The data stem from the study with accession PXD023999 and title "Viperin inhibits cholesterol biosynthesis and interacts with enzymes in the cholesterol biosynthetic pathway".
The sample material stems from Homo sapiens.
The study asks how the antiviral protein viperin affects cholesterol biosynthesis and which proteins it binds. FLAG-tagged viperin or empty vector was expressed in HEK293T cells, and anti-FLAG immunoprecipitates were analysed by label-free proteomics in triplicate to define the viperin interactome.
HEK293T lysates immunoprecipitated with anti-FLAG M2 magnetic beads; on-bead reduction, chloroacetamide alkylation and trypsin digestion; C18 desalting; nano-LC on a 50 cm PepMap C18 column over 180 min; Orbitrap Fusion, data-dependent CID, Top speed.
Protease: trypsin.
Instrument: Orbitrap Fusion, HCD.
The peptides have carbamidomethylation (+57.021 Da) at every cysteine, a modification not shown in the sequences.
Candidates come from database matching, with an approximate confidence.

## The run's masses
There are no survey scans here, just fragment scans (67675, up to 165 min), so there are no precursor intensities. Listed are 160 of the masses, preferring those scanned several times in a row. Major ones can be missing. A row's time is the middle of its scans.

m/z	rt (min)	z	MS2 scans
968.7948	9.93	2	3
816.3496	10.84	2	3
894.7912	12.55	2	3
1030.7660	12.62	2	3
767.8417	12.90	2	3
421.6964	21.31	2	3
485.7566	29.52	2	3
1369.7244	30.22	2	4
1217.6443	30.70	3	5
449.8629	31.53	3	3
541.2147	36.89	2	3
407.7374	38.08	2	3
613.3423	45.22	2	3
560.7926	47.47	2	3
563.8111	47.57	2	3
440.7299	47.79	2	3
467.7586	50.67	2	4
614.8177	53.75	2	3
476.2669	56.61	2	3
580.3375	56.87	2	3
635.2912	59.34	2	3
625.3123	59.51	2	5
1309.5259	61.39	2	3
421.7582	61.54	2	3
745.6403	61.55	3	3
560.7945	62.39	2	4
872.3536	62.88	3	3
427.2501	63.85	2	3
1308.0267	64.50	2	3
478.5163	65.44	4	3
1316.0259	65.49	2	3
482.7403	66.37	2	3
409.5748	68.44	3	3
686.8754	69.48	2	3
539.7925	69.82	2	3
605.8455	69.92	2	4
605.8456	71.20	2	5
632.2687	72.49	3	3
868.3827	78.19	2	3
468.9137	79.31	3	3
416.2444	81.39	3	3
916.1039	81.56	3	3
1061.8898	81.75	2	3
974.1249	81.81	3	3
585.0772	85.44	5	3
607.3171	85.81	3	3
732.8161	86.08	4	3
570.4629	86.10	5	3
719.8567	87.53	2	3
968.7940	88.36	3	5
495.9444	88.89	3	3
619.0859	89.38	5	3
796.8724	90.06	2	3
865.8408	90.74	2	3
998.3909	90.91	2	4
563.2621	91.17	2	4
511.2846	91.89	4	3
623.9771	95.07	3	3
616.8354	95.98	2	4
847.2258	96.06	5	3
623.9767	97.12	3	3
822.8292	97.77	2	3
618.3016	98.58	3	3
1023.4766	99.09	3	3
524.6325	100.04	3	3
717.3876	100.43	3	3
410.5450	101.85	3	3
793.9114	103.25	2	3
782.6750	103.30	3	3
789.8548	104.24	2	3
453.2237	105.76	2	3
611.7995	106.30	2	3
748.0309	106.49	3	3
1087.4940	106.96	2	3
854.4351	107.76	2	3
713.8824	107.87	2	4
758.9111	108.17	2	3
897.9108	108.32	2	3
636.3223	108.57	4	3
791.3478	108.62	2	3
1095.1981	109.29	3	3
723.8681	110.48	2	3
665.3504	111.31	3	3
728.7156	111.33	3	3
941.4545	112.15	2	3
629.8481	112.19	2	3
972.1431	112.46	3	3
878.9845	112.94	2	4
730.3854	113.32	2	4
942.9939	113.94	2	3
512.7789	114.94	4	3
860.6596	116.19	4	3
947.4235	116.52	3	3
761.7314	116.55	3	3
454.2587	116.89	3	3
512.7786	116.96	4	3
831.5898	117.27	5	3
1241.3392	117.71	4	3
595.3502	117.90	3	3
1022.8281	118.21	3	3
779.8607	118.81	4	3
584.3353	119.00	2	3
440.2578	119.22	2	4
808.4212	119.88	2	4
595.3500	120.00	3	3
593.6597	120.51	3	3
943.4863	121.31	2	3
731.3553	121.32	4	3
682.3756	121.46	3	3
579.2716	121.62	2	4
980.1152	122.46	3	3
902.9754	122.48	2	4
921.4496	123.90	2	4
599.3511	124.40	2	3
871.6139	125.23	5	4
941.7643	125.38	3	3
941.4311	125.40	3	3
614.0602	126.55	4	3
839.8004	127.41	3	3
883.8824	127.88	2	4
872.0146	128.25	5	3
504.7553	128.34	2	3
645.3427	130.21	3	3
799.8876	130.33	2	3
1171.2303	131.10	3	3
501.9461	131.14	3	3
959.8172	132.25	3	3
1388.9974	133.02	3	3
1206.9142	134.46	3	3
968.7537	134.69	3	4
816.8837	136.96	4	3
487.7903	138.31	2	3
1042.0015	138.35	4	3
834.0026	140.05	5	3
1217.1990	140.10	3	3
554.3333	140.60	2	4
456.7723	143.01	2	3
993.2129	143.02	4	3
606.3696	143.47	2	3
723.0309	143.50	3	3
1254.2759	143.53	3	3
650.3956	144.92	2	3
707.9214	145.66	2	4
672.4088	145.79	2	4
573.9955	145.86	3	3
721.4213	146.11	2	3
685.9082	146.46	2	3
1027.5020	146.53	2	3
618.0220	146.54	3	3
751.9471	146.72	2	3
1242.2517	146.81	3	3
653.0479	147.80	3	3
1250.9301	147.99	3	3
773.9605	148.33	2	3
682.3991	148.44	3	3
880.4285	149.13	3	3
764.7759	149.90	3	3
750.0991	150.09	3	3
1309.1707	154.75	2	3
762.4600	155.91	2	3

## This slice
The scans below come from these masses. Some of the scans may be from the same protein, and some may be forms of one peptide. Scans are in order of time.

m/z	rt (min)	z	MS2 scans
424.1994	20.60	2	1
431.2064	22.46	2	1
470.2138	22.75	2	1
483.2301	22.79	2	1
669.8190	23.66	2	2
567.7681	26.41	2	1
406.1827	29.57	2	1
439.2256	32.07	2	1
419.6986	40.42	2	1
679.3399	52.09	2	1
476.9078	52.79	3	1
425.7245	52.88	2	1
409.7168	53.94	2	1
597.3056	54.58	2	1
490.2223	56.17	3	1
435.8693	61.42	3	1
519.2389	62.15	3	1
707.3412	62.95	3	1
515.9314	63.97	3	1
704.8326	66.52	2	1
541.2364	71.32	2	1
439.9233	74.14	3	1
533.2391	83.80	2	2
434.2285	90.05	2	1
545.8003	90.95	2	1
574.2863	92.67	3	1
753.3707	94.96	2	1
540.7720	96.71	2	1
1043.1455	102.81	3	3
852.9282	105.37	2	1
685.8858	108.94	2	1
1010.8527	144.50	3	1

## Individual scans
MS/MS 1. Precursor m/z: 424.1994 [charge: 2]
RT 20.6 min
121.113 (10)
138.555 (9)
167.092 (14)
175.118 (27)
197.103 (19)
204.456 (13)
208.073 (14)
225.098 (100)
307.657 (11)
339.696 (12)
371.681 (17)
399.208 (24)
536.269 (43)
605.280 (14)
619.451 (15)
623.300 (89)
Plausible peptides:
- SHSHSHR	firm
From: Transformer-2 protein homolog alpha (TRA2A, Q13595)
Annotated peaks: y1 = 175.118, a2 = 197.103, b2 = 225.098, y6-H2O++ = 371.681, y3 = 399.208, y4 = 536.269, y5-H2O = 605.280, y5 = 623.300

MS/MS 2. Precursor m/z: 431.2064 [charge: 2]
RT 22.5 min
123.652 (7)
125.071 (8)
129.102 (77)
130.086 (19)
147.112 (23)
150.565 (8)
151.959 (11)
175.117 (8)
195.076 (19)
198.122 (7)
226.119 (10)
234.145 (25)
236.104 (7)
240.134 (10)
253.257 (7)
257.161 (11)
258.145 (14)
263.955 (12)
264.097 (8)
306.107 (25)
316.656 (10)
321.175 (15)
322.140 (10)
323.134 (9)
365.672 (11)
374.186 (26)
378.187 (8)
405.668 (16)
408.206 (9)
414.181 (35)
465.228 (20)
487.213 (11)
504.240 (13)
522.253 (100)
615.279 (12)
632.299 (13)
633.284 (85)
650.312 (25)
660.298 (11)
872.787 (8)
Plausible peptides:
- NPQGGSSSK	firm
From: Insulin receptor substrate 4 (IRS4, O14654)
Annotated peaks: y1-H2O = 129.102, y1-NH3 = 130.086, y1 = 147.112, b2-NH3 = 195.076, PQ-CO internal = 198.122, PQ internal = 226.119, y2 = 234.145, y7-H2O++ = 316.656, y3 = 321.175, b3-NH3 = 323.134, y8-NH3++ = 365.672, y8++ = 374.186, y4 = 408.206, y5 = 465.228, y6-H2O = 504.240, y6 = 522.253, y7-H2O = 632.299, y7-NH3 = 633.284, y7 = 650.312

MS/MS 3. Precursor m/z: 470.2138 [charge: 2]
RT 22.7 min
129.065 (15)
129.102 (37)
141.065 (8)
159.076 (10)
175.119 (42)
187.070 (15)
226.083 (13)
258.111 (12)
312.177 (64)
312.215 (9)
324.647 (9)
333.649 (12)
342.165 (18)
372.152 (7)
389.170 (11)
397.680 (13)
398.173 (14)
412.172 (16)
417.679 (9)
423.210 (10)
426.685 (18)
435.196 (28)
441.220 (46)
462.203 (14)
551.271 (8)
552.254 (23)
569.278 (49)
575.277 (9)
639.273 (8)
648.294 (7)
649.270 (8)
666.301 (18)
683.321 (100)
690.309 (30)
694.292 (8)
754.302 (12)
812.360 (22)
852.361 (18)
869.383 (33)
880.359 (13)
Plausible peptides:
- GKDSTEM[+15.9949]R	good
From: Importin subunit alpha-1 (KPNA2, P52292)
Annotated peaks: y1 = 175.119, y4 = 552.254, y5-CH4SO = 575.277, y5 = 639.273, y6-CH4SO = 690.309, y6 = 754.302
Another precursor seems to contribute: AGENQEHR [z=2] - b2 = 129.065, y2 = 312.177, b4 = 372.152, y3 = 441.220, y4 = 569.278, y5 = 683.321, y6 = 812.360, y7 = 869.383

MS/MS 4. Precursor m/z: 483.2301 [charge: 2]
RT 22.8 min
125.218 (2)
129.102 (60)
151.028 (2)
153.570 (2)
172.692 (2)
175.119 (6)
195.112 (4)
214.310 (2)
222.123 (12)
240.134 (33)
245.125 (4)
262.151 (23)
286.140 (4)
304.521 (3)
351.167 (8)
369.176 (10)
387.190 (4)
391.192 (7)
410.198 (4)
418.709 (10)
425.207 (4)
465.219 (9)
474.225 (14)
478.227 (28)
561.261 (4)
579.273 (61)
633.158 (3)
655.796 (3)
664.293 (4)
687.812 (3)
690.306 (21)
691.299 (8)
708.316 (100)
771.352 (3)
Plausible peptides:
- EKETSESR	firm
From: Band 4.1-like protein 2 (EPB41L2, O43491)
Annotated peaks: y1 = 175.119, b2-H2O = 240.134, y2-NH3 = 245.125, y2 = 262.151, b3-H2O = 369.176, b3 = 387.190, y3 = 391.192, y7-NH3++ = 410.198, y7++ = 418.709, p-H2O++ = 474.225, y4 = 478.227, y5-H2O = 561.261, y5 = 579.273, y6-H2O = 690.306, y6 = 708.316

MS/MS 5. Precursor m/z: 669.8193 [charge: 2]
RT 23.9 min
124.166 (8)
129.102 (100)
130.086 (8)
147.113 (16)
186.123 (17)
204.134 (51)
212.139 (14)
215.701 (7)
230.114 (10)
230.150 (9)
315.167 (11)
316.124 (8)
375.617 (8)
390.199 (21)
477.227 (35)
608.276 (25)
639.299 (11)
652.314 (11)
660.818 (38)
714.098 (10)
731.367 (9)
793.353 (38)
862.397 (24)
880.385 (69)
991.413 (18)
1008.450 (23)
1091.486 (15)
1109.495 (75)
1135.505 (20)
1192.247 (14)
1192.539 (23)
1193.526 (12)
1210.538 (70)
Plausible peptides:
- KTTQSGQMSGEGK	firm
From: Cleavage and polyadenylation specificity factor subunit 6 (CPSF6, Q16630)
Annotated peaks: y1-H2O = 129.102, y1-NH3 = 130.086, y1 = 147.113, y2-H2O = 186.123, y2 = 204.134, b2-H2O = 212.139, TQ internal = 230.114, b2 = 230.150, y3-H2O = 315.167, y4 = 390.199, y5 = 477.227, y6 = 608.276, p-H2O++ = 660.818, b7 = 731.367, y8 = 793.353, y9 = 880.385, y10-NH3 = 991.413, y10 = 1008.450, y11-H2O = 1091.486, y11 = 1109.495, b11 = 1135.505, b12 = 1192.539, y12-NH3 = 1193.526, y12 = 1210.538

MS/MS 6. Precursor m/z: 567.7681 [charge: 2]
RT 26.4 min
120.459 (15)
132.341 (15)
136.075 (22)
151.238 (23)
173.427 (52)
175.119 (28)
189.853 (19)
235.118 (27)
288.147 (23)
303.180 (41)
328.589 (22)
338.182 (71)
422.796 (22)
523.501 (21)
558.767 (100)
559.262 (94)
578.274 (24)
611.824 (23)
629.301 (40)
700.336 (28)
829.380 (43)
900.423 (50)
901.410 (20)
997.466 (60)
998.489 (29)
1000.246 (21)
Plausible peptides:
- HPAEAPNN[+0.9840]GAR	firm
From: Insulin receptor substrate 4 (IRS4, O14654)
Annotated peaks: y1 = 175.119, b2 = 235.118, b3-H2O = 288.147, y3 = 303.180, p-H2O++ = 558.767, p-NH3++ = 559.262, y6 = 629.301, y7 = 700.336, y8 = 829.380, y9 = 900.423, y10 = 997.466

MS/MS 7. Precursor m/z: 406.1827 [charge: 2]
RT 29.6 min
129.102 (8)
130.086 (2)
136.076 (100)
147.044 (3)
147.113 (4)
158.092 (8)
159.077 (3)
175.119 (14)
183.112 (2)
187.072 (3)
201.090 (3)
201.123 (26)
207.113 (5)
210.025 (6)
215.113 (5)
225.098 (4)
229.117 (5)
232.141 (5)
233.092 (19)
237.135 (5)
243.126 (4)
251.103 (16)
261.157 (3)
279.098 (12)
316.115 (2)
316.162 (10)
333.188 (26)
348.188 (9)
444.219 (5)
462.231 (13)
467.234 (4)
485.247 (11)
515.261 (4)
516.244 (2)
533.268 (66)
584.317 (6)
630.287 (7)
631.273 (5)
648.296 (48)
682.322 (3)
Plausible peptides:
- YDAETGR	firm
From: Insulin receptor substrate 4 (IRS4, O14654)
Annotated peaks: imm(Y) = 136.076, y1-NH3 = 158.092, TG internal = 159.077, y1 = 175.119, DA internal = 187.072, y2-NH3 = 215.113, y2 = 232.141, a2 = 251.103, b2 = 279.098, DAE internal = 316.115, y3-NH3 = 316.162, y3 = 333.188, y4-H2O = 444.219, y4 = 462.231, y5-H2O = 515.261, y5-NH3 = 516.244, y5 = 533.268, y6-H2O = 630.287, y6-NH3 = 631.273, y6 = 648.296

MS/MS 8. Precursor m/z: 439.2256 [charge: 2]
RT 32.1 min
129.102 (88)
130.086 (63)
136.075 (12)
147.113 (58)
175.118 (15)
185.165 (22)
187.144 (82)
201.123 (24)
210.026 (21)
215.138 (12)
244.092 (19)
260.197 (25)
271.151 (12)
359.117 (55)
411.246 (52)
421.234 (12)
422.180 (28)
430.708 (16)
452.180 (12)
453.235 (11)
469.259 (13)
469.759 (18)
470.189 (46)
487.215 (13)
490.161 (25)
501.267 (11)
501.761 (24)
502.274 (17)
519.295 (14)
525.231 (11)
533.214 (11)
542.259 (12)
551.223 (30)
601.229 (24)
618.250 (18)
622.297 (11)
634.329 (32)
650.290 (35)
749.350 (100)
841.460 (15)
Plausible peptides:
- KDDQMLK	firm
From: Importin subunit alpha-1 (KPNA2, P52292)
Annotated peaks: y1-H2O = 129.102, y1-NH3 = 130.086, y1 = 147.113, y2 = 260.197, DDQ internal = 359.117, p-NH3++ = 430.708, b4-NH3 = 470.189, b4 = 487.215, DDQM internal = 490.161, y4-NH3 = 502.274, y4 = 519.295, b5-NH3 = 601.229, b5 = 618.250, y5 = 634.329, y6 = 749.350

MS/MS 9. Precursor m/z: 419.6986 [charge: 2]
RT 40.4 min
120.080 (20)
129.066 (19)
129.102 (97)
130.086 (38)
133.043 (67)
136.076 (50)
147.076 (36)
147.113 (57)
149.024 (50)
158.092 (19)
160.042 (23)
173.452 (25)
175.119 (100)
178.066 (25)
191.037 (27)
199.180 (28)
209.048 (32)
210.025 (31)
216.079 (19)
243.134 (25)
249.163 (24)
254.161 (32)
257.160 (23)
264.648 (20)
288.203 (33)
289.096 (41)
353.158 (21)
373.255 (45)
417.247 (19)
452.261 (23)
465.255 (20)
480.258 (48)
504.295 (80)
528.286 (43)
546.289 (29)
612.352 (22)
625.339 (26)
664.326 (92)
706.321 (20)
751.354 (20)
Plausible peptides:
- SSCMVVR	firm
From: Bridge-like lipid transfer protein family member 3A (BLTP3A, Q6BDS2)
Annotated peaks: imm(C(cam)) = 133.043, a2 = 147.076, y1-NH3 = 158.092, y1 = 175.119, y2-NH3 = 257.160, y3 = 373.255, y4 = 504.295, y5 = 664.326, y6 = 751.354

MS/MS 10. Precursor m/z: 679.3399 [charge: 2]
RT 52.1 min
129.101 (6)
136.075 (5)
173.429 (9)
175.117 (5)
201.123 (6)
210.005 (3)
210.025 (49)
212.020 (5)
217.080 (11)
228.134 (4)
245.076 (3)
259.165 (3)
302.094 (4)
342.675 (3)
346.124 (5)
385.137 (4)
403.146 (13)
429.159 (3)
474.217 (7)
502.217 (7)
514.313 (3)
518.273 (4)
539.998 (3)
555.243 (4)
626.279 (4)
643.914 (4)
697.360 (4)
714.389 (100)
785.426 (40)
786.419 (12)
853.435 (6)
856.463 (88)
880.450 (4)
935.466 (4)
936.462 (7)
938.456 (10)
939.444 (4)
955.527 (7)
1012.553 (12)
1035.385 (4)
Plausible peptides:
- TDEGVAAPVSGGAAR	firm
From: Bridge-like lipid transfer protein family member 3A (BLTP3A, Q6BDS2)
Annotated peaks: y1 = 175.117, b2 = 217.080, GVA internal = 228.134, DE internal = 245.076, b3 = 346.124, b4-H2O = 385.137, b4 = 403.146, a5 = 474.217, b5 = 502.217, y6 = 518.273, b6-H2O = 555.243, b7-H2O = 626.279, y8-NH3 = 697.360, y8 = 714.389, y9 = 785.426, y10 = 856.463, y11 = 955.527, y12 = 1012.553

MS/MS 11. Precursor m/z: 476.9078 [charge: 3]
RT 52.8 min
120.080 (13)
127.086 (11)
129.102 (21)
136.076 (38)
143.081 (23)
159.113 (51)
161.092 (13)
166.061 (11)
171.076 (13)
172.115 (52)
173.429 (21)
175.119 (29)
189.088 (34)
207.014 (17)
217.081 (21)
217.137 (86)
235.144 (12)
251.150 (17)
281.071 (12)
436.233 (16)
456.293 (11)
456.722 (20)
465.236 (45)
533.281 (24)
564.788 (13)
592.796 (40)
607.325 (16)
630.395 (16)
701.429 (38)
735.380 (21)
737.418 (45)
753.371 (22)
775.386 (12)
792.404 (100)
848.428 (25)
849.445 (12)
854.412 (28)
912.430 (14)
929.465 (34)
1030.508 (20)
Plausible peptides:
- MIGPTHGQMTVTR	firm
From: Tyrosine-protein kinase JAK1 (JAK1, P23458)
Annotated peaks: y1 = 175.119, a2 = 217.137, y8-NH3++ = 456.722, y8++ = 465.236, y11++ = 592.796, y5 = 607.325, y6 = 735.380, y7-NH3 = 775.386, y7 = 792.404, y8-NH3 = 912.430, y8 = 929.465, y9 = 1030.508

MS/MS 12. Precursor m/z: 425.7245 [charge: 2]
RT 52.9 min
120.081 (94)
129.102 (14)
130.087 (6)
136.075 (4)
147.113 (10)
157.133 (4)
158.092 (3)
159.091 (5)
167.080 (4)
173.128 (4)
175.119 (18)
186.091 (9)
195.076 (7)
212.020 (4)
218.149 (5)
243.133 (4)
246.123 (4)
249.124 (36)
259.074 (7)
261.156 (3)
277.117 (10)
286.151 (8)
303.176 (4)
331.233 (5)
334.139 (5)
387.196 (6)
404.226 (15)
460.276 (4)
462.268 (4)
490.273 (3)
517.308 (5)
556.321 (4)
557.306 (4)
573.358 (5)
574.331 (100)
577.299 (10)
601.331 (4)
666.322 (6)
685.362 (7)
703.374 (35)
Plausible peptides:
- FEGLTQR	firm
From: Serine/threonine-protein kinase 38-like (STK38L, Q9Y2H1)
Annotated peaks: imm(F) = 120.081, y1-NH3 = 158.092, y1 = 175.119, a2 = 249.124, b2 = 277.117, y2-NH3 = 286.151, y2 = 303.176, b3 = 334.139, y3-NH3 = 387.196, y3 = 404.226, y4 = 517.308, y5-H2O = 556.321, y5-NH3 = 557.306, y5 = 574.331, y6-H2O = 685.362, y6 = 703.374

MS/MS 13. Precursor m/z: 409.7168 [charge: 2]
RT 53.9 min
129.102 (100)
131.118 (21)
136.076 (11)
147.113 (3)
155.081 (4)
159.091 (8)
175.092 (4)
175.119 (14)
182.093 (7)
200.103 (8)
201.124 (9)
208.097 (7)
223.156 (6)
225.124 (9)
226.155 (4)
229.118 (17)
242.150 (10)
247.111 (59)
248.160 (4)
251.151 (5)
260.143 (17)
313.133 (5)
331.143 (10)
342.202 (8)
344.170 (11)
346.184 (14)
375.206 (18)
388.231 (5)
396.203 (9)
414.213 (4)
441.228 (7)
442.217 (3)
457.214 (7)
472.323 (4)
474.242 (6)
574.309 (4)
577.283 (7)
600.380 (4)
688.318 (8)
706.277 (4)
Plausible peptides:
- LQATEEK	tentative
From: Ninein-like protein (NINL, Q9Y2I6) (or a close relative), if the peptide is right
Annotated peaks: y1-H2O = 129.102, y1 = 147.113, b2-NH3 = 225.124, b2 = 242.150, y6-H2O++ = 344.170, y5 = 577.283, y6-NH3 = 688.318

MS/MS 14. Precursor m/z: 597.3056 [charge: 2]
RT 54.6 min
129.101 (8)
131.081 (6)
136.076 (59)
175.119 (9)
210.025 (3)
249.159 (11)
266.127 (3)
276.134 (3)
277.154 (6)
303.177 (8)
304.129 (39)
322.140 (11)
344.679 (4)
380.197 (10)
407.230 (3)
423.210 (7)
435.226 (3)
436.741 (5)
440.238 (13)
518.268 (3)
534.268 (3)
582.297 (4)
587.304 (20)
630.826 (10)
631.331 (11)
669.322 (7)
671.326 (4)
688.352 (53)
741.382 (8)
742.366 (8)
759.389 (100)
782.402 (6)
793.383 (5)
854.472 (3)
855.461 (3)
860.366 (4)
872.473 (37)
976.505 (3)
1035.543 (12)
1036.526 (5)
Plausible peptides:
- GTYLATFHQR	firm
From: Eukaryotic translation initiation factor 3 subunit B (EIF3B, P55884)
Annotated peaks: a2 = 131.081, imm(Y) = 136.076, y1 = 175.119, YL-CO internal = 249.159, HQ internal = 266.127, YL internal = 277.154, y2 = 303.177, b3-H2O = 304.129, b3 = 322.140, y5++ = 344.679, y6++ = 380.197, a4 = 407.230, y3-NH3 = 423.210, b4 = 435.226, y7++ = 436.741, y3 = 440.238, y8++ = 518.268, y4 = 587.304, y5-NH3 = 671.326, y5 = 688.352, y6-H2O = 741.382, y6-NH3 = 742.366, y6 = 759.389, y7-H2O = 854.472, y7 = 872.473, y8 = 1035.543

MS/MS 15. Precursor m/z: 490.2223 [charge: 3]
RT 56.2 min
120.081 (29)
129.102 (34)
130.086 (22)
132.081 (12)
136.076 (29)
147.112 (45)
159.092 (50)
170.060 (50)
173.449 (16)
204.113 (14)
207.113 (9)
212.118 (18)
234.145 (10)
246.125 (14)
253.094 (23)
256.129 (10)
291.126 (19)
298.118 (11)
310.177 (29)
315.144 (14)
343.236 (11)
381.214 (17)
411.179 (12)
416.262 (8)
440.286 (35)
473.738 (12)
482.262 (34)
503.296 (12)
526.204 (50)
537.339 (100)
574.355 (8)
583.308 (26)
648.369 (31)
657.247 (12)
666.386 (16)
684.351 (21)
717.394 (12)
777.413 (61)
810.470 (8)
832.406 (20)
Plausible peptides:
- SWHDMQTTTAYK	firm
From: Tumor protein D53 (TPD52L1, Q16890)
Annotated peaks: y1-H2O = 129.102, y1-NH3 = 130.086, imm(Y) = 136.076, y1 = 147.112, imm(W) = 159.092, a2 = 246.125, y2 = 310.177, y3 = 381.214, b3 = 411.179, y4 = 482.262, b4 = 526.204, y5 = 583.308, b5 = 657.247, y6 = 684.351
Another precursor seems to contribute: WQEPPPVK [z=2] - b2 = 315.144, y3 = 343.236, y4 = 440.286, y5 = 537.339, y6 = 666.386

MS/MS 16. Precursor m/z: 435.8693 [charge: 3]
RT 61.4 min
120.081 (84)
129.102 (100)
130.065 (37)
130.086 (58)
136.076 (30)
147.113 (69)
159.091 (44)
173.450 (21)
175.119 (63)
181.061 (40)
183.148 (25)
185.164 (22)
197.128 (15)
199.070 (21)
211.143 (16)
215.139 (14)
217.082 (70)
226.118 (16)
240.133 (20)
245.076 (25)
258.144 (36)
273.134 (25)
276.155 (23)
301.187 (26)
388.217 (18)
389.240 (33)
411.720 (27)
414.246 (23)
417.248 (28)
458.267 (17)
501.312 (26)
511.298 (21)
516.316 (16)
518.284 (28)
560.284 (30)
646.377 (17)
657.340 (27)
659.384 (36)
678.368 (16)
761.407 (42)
Plausible peptides:
- DENWDKEIEK	firm
From: Synapse-associated protein 1 (SYAP1, Q96A49)
Annotated peaks: y1-H2O = 129.102, y1-NH3 = 130.086, y1 = 147.113, imm(W) = 159.091, a2 = 217.082, b2 = 245.076, y2-H2O = 258.144, y2 = 276.155, y3 = 389.240, y4 = 518.284, y5 = 646.377, y6 = 761.407

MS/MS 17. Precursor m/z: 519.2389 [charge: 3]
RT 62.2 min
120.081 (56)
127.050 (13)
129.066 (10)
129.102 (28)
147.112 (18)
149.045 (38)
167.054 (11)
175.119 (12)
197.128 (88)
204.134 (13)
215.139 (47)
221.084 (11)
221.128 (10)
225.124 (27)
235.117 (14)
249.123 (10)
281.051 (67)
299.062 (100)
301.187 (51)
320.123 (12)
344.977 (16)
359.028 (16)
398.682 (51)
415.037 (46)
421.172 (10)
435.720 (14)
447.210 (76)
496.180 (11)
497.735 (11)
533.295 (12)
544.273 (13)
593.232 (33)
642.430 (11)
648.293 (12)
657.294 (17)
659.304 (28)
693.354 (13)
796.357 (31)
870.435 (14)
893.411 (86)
Plausible peptides:
- ELGDFTPHDNEPGK	firm
From: PAX3- and PAX7-binding protein 1 (PAXBP1, Q9Y5B6)
Annotated peaks: imm(F) = 120.081, y1-H2O = 129.102, y1 = 147.112, y2 = 204.134, a2 = 215.139, FT-CO internal = 221.128, b2-H2O = 225.124, PH internal = 235.117, FT internal = 249.123, y3 = 301.187, GDF internal = 320.123, y7++ = 398.682, GDFT internal = 421.172, y8++ = 447.210, HDNE internal = 496.180, y9++ = 497.735, y5 = 544.273, PHDNE internal = 593.232, y12-H2O++ = 648.293, y12++ = 657.294, y6 = 659.304, y7 = 796.357, y8 = 893.411

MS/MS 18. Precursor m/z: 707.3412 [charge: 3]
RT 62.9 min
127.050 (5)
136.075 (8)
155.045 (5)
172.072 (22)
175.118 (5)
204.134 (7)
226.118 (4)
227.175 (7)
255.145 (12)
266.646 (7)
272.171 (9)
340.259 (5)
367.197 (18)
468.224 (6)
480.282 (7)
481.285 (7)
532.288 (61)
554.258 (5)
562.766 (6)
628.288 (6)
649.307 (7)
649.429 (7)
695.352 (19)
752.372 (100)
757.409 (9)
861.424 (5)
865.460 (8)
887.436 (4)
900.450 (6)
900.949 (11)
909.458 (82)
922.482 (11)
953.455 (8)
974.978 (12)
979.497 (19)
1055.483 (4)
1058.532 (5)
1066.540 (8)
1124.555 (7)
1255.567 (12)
Plausible peptides:
- GNMPQR[+28.0313]GGGGGGSGGIGYPYPR	fair
From: Heterogeneous nuclear ribonucleoprotein U (HNRNPU, Q00839), if the peptide is right
Annotated peaks: imm(Y) = 136.075, b2-NH3 = 155.045, b2 = 172.072, y1 = 175.118, PQ internal = 226.118, y2-NH3 = 255.145, y4++ = 266.646, y2 = 272.171, y4 = 532.288, b15++ = 628.288, y5 = 695.352, y6 = 752.372, y7 = 865.460, y19-H2O++ = 900.450, y19-NH3++ = 900.949, y19++ = 909.458, y8 = 922.482, y20++ = 974.978, y9 = 979.497, y10 = 1066.540, b15 = 1255.567

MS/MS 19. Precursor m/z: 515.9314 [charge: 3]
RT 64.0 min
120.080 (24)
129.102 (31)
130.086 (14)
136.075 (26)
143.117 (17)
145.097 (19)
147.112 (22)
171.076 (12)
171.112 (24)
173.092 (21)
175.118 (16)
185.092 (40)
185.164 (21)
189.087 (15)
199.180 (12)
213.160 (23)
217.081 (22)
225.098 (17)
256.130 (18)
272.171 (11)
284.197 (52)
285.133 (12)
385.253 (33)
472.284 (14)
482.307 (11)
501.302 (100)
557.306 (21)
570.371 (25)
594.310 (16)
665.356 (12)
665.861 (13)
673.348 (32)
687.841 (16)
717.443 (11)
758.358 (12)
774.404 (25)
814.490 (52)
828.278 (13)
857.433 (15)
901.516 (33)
Plausible peptides:
- TDGFSHSPFGLKPR	firm
From: Leucine-rich repeat and calponin homology domain-containing protein 2 (LRCH2, Q5VUJ6)
Annotated peaks: imm(F) = 120.080, y1 = 175.118, a2 = 189.087, b2 = 217.081, y2 = 272.171, y5 = 570.371, y12++ = 665.356, y12++ isotope = 665.861, y6 = 717.443, y7 = 814.490, y8 = 901.516

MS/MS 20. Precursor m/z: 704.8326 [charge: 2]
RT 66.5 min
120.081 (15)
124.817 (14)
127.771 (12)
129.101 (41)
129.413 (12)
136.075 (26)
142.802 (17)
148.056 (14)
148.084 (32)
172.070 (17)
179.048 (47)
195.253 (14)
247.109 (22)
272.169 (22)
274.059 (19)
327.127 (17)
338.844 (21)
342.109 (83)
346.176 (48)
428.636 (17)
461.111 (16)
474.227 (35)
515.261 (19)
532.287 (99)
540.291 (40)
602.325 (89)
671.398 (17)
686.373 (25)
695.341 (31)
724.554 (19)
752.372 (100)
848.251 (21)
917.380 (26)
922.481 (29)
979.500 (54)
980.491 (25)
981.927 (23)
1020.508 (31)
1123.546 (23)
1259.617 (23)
Plausible peptides:
- GGGGGGSGGIGYPYPR	firm
From: Heterogeneous nuclear ribonucleoprotein U (HNRNPU, Q00839)
Annotated peaks: imm(Y) = 136.075, b3 = 172.070, y2 = 272.169, y4-NH3 = 515.261, y4 = 532.287, y5 = 695.341, y6 = 752.372, y8 = 922.481, y9 = 979.500, y11 = 1123.546

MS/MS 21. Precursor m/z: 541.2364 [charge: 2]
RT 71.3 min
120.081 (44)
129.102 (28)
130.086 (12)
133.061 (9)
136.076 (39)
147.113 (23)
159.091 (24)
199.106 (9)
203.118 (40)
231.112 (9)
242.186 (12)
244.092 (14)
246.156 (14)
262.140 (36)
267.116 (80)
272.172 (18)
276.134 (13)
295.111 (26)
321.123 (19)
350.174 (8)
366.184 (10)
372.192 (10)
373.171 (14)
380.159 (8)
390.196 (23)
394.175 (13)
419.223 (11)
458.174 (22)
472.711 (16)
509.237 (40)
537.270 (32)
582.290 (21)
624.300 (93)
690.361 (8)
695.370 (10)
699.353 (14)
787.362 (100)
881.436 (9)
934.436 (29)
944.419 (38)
Plausible peptides:
- M[+15.9949]FYSFQDK	firm
From: Serine/threonine-protein kinase 38-like (STK38L, Q9Y2H1) (or a close relative)
Annotated peaks: imm(F) = 120.081, y1-H2O = 129.102, y1-NH3 = 130.086, imm(Y) = 136.076, y1 = 147.113, b2-CH4SO = 231.112, QD internal = 244.092, y2 = 262.140, a2 = 267.116, FQ internal = 276.134, b2 = 295.111, y3-H2O = 372.192, y3-NH3 = 373.171, y3 = 390.196, b3-CH4SO = 394.175, b3 = 458.174, p-CH4SO++ = 509.237, y4 = 537.270, y5 = 624.300, y6 = 787.362, y7 = 934.436

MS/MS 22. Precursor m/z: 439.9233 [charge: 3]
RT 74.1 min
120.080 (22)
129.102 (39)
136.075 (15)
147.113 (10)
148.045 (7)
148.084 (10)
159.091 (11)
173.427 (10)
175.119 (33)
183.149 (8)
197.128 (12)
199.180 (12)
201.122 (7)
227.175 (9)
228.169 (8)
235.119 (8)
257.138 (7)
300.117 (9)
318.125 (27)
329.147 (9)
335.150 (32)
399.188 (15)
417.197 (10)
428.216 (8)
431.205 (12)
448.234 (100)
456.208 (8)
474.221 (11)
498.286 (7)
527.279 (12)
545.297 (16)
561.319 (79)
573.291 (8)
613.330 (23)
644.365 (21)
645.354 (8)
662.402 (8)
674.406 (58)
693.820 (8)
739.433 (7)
Plausible peptides:
- VKTDTVLILCR	firm
From: Calcyclin-binding protein (CACYBP, Q9HB71)
Annotated peaks: y1 = 175.119, LI-CO internal = 199.180, TV internal = 201.122, LI internal = 227.175, b2 = 228.169, y2-NH3 = 318.125, y2 = 335.150, TDTV internal = 417.197, y3-NH3 = 431.205, y3 = 448.234, b5-H2O = 527.279, b5 = 545.297, y4 = 561.319, b6 = 644.365, y5 = 674.406, b7-H2O = 739.433

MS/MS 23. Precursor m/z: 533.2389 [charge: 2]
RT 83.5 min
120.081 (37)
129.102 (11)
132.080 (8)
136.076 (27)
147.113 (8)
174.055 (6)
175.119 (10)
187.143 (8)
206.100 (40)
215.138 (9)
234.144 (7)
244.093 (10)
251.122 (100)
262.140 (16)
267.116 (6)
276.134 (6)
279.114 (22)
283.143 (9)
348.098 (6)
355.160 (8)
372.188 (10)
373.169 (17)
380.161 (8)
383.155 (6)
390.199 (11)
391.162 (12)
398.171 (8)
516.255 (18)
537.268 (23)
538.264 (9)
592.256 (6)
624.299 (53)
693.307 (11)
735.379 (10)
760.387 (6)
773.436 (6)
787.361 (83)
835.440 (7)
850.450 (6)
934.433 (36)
Relative to scan 21, this peptide measures about 16.00 Da lighter. Recurring here: scan 21's y1, y2, y3, y4, y5, y6 and y7. Shifted by that mass: scan 21's b2 to 279.114.
Plausible peptides:
- MFYSFQDK	firm
From: Serine/threonine-protein kinase 38-like (STK38L, Q9Y2H1) (or a close relative)
Annotated peaks: imm(F) = 120.081, y1-H2O = 129.102, imm(Y) = 136.076, y1 = 147.113, QD internal = 244.093, a2 = 251.122, y2 = 262.140, FQ internal = 276.134, b2 = 279.114, y3-H2O = 372.188, y3-NH3 = 373.169, FYS-H2O internal = 380.161, y3 = 390.199, FQD internal = 391.162, FYS internal = 398.171, y4 = 537.268, y5 = 624.299, y6 = 787.361, y7 = 934.433

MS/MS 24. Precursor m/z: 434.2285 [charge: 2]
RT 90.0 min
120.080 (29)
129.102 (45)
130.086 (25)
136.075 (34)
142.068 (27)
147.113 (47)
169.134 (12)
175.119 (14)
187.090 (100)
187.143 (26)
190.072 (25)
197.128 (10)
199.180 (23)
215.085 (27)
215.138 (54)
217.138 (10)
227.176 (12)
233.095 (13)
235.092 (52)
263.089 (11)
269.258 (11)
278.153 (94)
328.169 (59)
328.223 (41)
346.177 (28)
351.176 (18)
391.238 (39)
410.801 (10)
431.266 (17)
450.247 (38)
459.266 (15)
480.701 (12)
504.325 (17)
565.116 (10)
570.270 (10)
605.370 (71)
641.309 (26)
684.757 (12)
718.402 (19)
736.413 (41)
Plausible peptides:
- MMTLLMK	firm
From: Serine/threonine-protein kinase 38-like (STK38L, Q9Y2H1) (or a close relative)
Annotated peaks: y1-H2O = 129.102, y1-NH3 = 130.086, y1 = 147.113, a2 = 235.092, b2 = 263.089, y2 = 278.153, MTL-H2O internal = 328.169, TLL internal = 328.223, MTL internal = 346.177, y3 = 391.238, MTLL internal = 459.266, y4 = 504.325, y5 = 605.370, y6-H2O = 718.402, y6 = 736.413

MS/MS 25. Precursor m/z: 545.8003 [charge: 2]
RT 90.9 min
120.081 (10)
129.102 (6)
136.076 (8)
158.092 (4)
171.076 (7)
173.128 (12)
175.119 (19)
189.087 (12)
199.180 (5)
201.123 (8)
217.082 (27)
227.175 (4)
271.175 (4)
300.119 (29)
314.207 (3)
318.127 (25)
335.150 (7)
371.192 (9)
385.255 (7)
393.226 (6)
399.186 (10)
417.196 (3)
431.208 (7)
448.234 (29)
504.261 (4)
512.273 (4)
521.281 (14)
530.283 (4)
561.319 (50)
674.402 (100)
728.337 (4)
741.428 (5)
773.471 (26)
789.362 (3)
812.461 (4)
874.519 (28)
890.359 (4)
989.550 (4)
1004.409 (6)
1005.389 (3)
Relative to scan 22, the neutral mass is about 227.16 Da lighter. Recurring here: scan 22's y1, y2, y3, y4 and y5. Moved by the same mass: that scan's b5 to 318.127 (b3 here), b6 to 417.196 (b4 here).
Plausible peptides:
- TDTVLILCR	firm
From: Calcyclin-binding protein (CACYBP, Q9HB71)
Annotated peaks: y1-NH3 = 158.092, TV-CO internal = 173.128, y1 = 175.119, a2 = 189.087, LI-CO internal = 199.180, TV internal = 201.123, b2 = 217.082, LI internal = 227.175, b3-H2O = 300.119, TVL internal = 314.207, b3 = 318.127, y2 = 335.150, b4-H2O = 399.186, b4 = 417.196, y3-NH3 = 431.208, y3 = 448.234, b5-H2O = 512.273, b5 = 530.283, y4 = 561.319, y5 = 674.402, y6 = 773.471, y7 = 874.519, y8 = 989.550

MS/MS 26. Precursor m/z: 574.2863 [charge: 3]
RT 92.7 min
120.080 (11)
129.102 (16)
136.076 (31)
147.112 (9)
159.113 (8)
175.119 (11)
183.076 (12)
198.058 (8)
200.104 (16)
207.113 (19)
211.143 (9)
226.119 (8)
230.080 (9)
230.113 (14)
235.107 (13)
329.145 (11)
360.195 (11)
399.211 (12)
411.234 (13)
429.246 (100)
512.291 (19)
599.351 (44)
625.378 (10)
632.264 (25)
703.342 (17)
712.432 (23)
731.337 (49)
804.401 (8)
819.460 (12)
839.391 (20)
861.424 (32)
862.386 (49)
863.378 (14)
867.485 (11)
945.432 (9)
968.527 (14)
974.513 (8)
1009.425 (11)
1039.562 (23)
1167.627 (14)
Plausible peptides:
- KDCEVVMM[+15.9949]IGLPGAGK	good
- KDCEVVM[+15.9949]MIGLPGAGK	speculative
Localization is not certain.
From: Heterogeneous nuclear ribonucleoprotein U (HNRNPU, Q00839)
Annotated peaks for the first candidate: y1-H2O = 129.102, y1 = 147.112, LP internal = 211.143, b2-H2O = 226.119, y5 = 429.246, y7 = 599.351, b5 = 632.264, a6 = 703.342, y8 = 712.432, b6 = 731.337, b7 = 862.386, b8 = 1009.425

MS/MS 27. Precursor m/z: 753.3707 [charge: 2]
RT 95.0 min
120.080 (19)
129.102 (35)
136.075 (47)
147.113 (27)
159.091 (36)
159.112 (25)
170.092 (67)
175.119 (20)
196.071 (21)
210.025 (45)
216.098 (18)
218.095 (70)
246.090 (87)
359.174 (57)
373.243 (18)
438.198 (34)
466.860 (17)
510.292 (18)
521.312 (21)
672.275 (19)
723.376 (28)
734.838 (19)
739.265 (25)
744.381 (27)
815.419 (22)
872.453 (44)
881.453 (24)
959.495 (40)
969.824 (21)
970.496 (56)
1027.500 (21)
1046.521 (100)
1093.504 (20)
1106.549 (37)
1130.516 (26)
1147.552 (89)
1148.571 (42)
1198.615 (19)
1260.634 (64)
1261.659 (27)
Plausible peptides:
- NMLTSSGASFTYVK	firm
From: E3 ubiquitin-protein ligase RNF213 (RNF213, Q63HN8)
Annotated peaks: imm(F) = 120.080, y1-H2O = 129.102, imm(Y) = 136.075, y1 = 147.113, SGA internal = 216.098, a2 = 218.095, b2 = 246.090, b3 = 359.174, y4 = 510.292, y6 = 744.381, y7 = 815.419, y8 = 872.453, y9 = 959.495, y10 = 1046.521, y11-NH3 = 1130.516, y11 = 1147.552, y12 = 1260.634

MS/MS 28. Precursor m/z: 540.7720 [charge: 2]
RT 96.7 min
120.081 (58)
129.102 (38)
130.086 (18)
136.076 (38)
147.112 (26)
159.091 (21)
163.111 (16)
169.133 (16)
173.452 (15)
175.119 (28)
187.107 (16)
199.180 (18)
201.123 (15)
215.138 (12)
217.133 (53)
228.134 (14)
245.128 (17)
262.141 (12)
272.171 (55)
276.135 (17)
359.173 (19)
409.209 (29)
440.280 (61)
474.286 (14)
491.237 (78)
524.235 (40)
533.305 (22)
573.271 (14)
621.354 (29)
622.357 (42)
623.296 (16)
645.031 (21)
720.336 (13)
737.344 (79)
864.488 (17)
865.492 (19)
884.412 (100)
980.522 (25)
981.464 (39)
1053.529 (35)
Plausible peptides:
- VPFNVDFDK	firm
From: E3 ubiquitin-protein ligase RNF213 (RNF213, Q63HN8)
Annotated peaks: imm(F) = 120.081, y1-H2O = 129.102, y1-NH3 = 130.086, y1 = 147.112, a2 = 169.133, PF-CO internal = 217.133, PF internal = 245.128, y2 = 262.141, PFN internal = 359.173, y3 = 409.209, y8++ = 491.237, y4 = 524.235, y5 = 623.296, PFNVDF internal = 720.336, y6 = 737.344, y7 = 884.412, y8 = 981.464

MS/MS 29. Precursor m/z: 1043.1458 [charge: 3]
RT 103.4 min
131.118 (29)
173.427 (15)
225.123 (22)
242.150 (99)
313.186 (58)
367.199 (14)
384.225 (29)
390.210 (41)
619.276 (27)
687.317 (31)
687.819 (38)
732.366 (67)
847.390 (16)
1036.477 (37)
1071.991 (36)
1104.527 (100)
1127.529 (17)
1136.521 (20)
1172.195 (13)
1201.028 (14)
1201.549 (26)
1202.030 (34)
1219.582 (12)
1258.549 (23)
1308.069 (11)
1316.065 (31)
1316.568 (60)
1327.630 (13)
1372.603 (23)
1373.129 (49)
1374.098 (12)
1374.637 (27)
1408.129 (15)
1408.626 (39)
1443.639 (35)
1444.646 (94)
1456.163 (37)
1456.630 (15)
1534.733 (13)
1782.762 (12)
Plausible peptides:
- LQAALDDEEAGGRPAMEPGN[+0.9840]GSLDLGGDSAGR	tentative
From: Heterogeneous nuclear ribonucleoprotein U (HNRNPU, Q00839), if the peptide is right
Annotated peaks: b2-NH3 = 225.123, b2 = 242.150, b3 = 313.186, b4-NH3 = 367.199, b4 = 384.225, y4 = 390.210, y7 = 619.276, y15++ = 687.317, y15++ isotope = 687.819, y8 = 732.366, y9 = 847.390, y22++ = 1036.477, y23++ = 1071.991, y12 = 1104.527, y24++ = 1136.521, y25++ = 1201.028, y13-H2O = 1201.549, y26++ = 1258.549, y27++ = 1316.065, y27++ isotope = 1316.568, y28++ = 1372.603, y29++ = 1408.129, y29++ isotope = 1408.626, y30++ = 1443.639

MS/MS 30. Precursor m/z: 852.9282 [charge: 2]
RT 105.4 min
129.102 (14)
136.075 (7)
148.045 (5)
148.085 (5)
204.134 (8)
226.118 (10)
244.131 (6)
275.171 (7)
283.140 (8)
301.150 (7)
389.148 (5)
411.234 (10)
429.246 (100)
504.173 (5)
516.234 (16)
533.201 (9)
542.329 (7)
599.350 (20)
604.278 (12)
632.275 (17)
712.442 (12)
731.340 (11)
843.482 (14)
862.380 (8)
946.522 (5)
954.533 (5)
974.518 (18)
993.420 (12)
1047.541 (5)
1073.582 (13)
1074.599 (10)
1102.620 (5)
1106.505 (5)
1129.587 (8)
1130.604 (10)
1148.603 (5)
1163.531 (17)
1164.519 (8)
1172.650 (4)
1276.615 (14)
Against scan 26, this peptide measures about 16.00 Da lighter. The peaks in common include that scan's b5, b6, b7, y5, y7 and y8. Shifted by that mass: scan 26's b8 to 993.420.
Plausible peptides:
- KDCEVVMMIGLPGAGK	firm
From: Heterogeneous nuclear ribonucleoprotein U (HNRNPU, Q00839)
Annotated peaks: y1-H2O = 129.102, y2 = 204.134, b2-H2O = 226.118, b2 = 244.131, y3 = 275.171, PGAG internal = 283.140, CEV internal = 389.148, y5 = 429.246, DCEV internal = 504.173, b4 = 533.201, y6 = 542.329, y7 = 599.350, a5 = 604.278, b5 = 632.275, y8 = 712.442, b6 = 731.340, y9 = 843.482, b7 = 862.380, y10 = 974.518, b8 = 993.420, y11 = 1073.582, b9 = 1106.505, b10 = 1163.531, y12 = 1172.650, b11 = 1276.615

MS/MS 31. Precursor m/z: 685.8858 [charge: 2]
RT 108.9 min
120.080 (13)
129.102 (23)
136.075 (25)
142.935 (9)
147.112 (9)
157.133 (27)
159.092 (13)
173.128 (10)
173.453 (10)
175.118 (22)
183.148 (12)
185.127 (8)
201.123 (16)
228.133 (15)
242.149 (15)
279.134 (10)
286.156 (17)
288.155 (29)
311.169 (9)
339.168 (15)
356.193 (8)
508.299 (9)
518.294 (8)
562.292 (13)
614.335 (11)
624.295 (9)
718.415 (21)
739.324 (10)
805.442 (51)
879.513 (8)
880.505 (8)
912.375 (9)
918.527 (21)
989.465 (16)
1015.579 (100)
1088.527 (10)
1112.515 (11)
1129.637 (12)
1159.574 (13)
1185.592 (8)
Plausible peptides:
- AGLNPISTVTELR	firm
From: T-complex protein 1 subunit delta (CCT4, P50991)
Annotated peaks: IS-CO internal = 173.128, y1 = 175.118, IS internal = 201.123, LN internal = 228.133, b3 = 242.149, STV internal = 288.155, b4-NH3 = 339.168, b4 = 356.193, y9++ = 508.299, y4 = 518.294, y6 = 718.415, y7 = 805.442, y8 = 918.527, y9 = 1015.579, y10 = 1129.637

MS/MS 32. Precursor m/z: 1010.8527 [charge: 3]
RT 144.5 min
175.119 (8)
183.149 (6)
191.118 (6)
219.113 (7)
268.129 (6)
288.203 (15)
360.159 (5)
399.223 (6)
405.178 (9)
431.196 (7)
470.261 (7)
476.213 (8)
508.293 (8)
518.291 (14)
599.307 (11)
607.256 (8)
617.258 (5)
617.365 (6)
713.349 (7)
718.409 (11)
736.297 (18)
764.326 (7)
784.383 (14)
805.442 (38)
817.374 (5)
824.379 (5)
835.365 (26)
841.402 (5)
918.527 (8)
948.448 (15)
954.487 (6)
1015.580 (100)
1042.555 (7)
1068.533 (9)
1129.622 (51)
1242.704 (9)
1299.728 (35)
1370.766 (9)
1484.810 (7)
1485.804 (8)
Relative to scan 31, this peptide measures about 1659.78 Da heavier. The peaks in common include scan 31's y1, y4, y6, y7, y8, y9, y9++ and y10.
Plausible peptides:
- AFADAMEVIPSTLAENAGLNPISTVTELR	firm
From: T-complex protein 1 subunit delta (CCT4, P50991)
Annotated peaks: y1 = 175.119, a2 = 191.118, b2 = 219.113, y2 = 288.203, MEV internal = 360.159, IPST internal = 399.223, b4 = 405.178, AMEV internal = 431.196, PSTLA internal = 470.261, b5 = 476.213, y9++ = 508.293, y4 = 518.291, PSTLAE internal = 599.307, b6 = 607.256, y5 = 617.365, y6 = 718.409, b7 = 736.297, y7 = 805.442, b8 = 835.365, y8 = 918.527, b9 = 948.448, y9 = 1015.580, y10 = 1129.622, y11 = 1242.704, y12 = 1299.728, y13 = 1370.766, y14 = 1484.810, y14 isotope = 1485.804

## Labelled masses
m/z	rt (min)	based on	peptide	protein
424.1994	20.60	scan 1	SHSHSHR	TRA2A
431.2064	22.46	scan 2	NPQGGSSSK	IRS4
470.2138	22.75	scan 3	GKDSTEM[+15.9949]R	KPNA2
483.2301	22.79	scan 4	EKETSESR	EPB41L2
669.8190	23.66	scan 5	KTTQSGQMSGEGK	CPSF6
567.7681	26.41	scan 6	HPAEAPNN[+0.9840]GAR	IRS4
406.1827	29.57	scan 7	YDAETGR	IRS4
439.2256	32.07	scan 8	KDDQMLK	KPNA2
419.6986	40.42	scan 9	SSCMVVR	BLTP3A
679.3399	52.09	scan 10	TDEGVAAPVSGGAAR	BLTP3A
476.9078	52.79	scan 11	MIGPTHGQMTVTR	JAK1
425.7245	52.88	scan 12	FEGLTQR	STK38L
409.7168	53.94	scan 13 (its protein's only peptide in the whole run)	LQATEEK (only a guess)	NINL (or a close relative), if the peptide is right (rests on one peptide)
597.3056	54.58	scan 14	GTYLATFHQR	EIF3B
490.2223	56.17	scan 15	SWHDMQTTTAYK	TPD52L1
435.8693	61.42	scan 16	DENWDKEIEK	SYAP1
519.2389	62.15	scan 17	ELGDFTPHDNEPGK	PAXBP1
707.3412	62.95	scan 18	GNMPQR[+28.0313]GGGGGGSGGIGYPYPR (uncertain)	HNRNPU, if the peptide is right
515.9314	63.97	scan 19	TDGFSHSPFGLKPR	LRCH2
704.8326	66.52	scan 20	GGGGGGSGGIGYPYPR	HNRNPU
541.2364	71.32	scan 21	M[+15.9949]FYSFQDK	STK38L (or a close relative)
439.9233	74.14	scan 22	VKTDTVLILCR	CACYBP
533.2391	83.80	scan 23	MFYSFQDK	STK38L (or a close relative)
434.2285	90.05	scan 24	MMTLLMK	STK38L (or a close relative)
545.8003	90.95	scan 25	TDTVLILCR	CACYBP
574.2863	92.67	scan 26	KDCEVVMM[+15.9949]IGLPGAGK (site uncertain)	HNRNPU
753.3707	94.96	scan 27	NMLTSSGASFTYVK	RNF213
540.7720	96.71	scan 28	VPFNVDFDK	RNF213
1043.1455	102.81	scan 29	LQAALDDEEAGGRPAMEPGN[+0.9840]GSLDLGGDSAGR (only a guess)	HNRNPU, if the peptide is right
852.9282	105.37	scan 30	KDCEVVMMIGLPGAGK	HNRNPU
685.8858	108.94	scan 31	AGLNPISTVTELR	CCT4
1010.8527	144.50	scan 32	AFADAMEVIPSTLAENAGLNPISTVTELR	CCT4

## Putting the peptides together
- Scans 2, 6 and 7: 3 peptides of Insulin receptor substrate 4 (IRS4, O14654). These scans cover residues 445-455, 795-803 and 1038-1044 of its 1257 residues.
- Scans 3 and 8: 2 peptides of Importin subunit alpha-1 (KPNA2, P52292). These scans cover residues 21-28 and 43-49 of its 529 residues.
- Scans 9 and 10: 2 peptides of Bridge-like lipid transfer protein family member 3A (BLTP3A, Q6BDS2). These scans cover residues 463-469 and 1078-1092 of its 1440 residues.
- Scans 12, 21, 23 and 24: 3 peptides of Serine/threonine-protein kinase 38-like (STK38L, Q9Y2H1). These scans cover residues 153-160, 175-181 and 446-452 of its 464 residues. 2 of the peptides could also come from a close relative.
- Scans 20, 26 and 30: 2 peptides of Heterogeneous nuclear ribonucleoprotein U (HNRNPU, Q00839). These scans cover residues 495-510 and 740-755 of its 825 residues. Scans 18 and 29 may belong here too.
- Scans 22 and 25: 2 peptides of Calcyclin-binding protein (CACYBP, Q9HB71). These scans cover residues 145-155 of its 228 residues.
- Scans 27 and 28: 2 peptides of E3 ubiquitin-protein ligase RNF213 (RNF213, Q63HN8). These scans cover residues 921-934 and 2359-2367 of its 5207 residues.
- Scans 31 and 32: 2 peptides of T-complex protein 1 subunit delta (CCT4, P50991). These scans cover residues 453-481 of its 539 residues.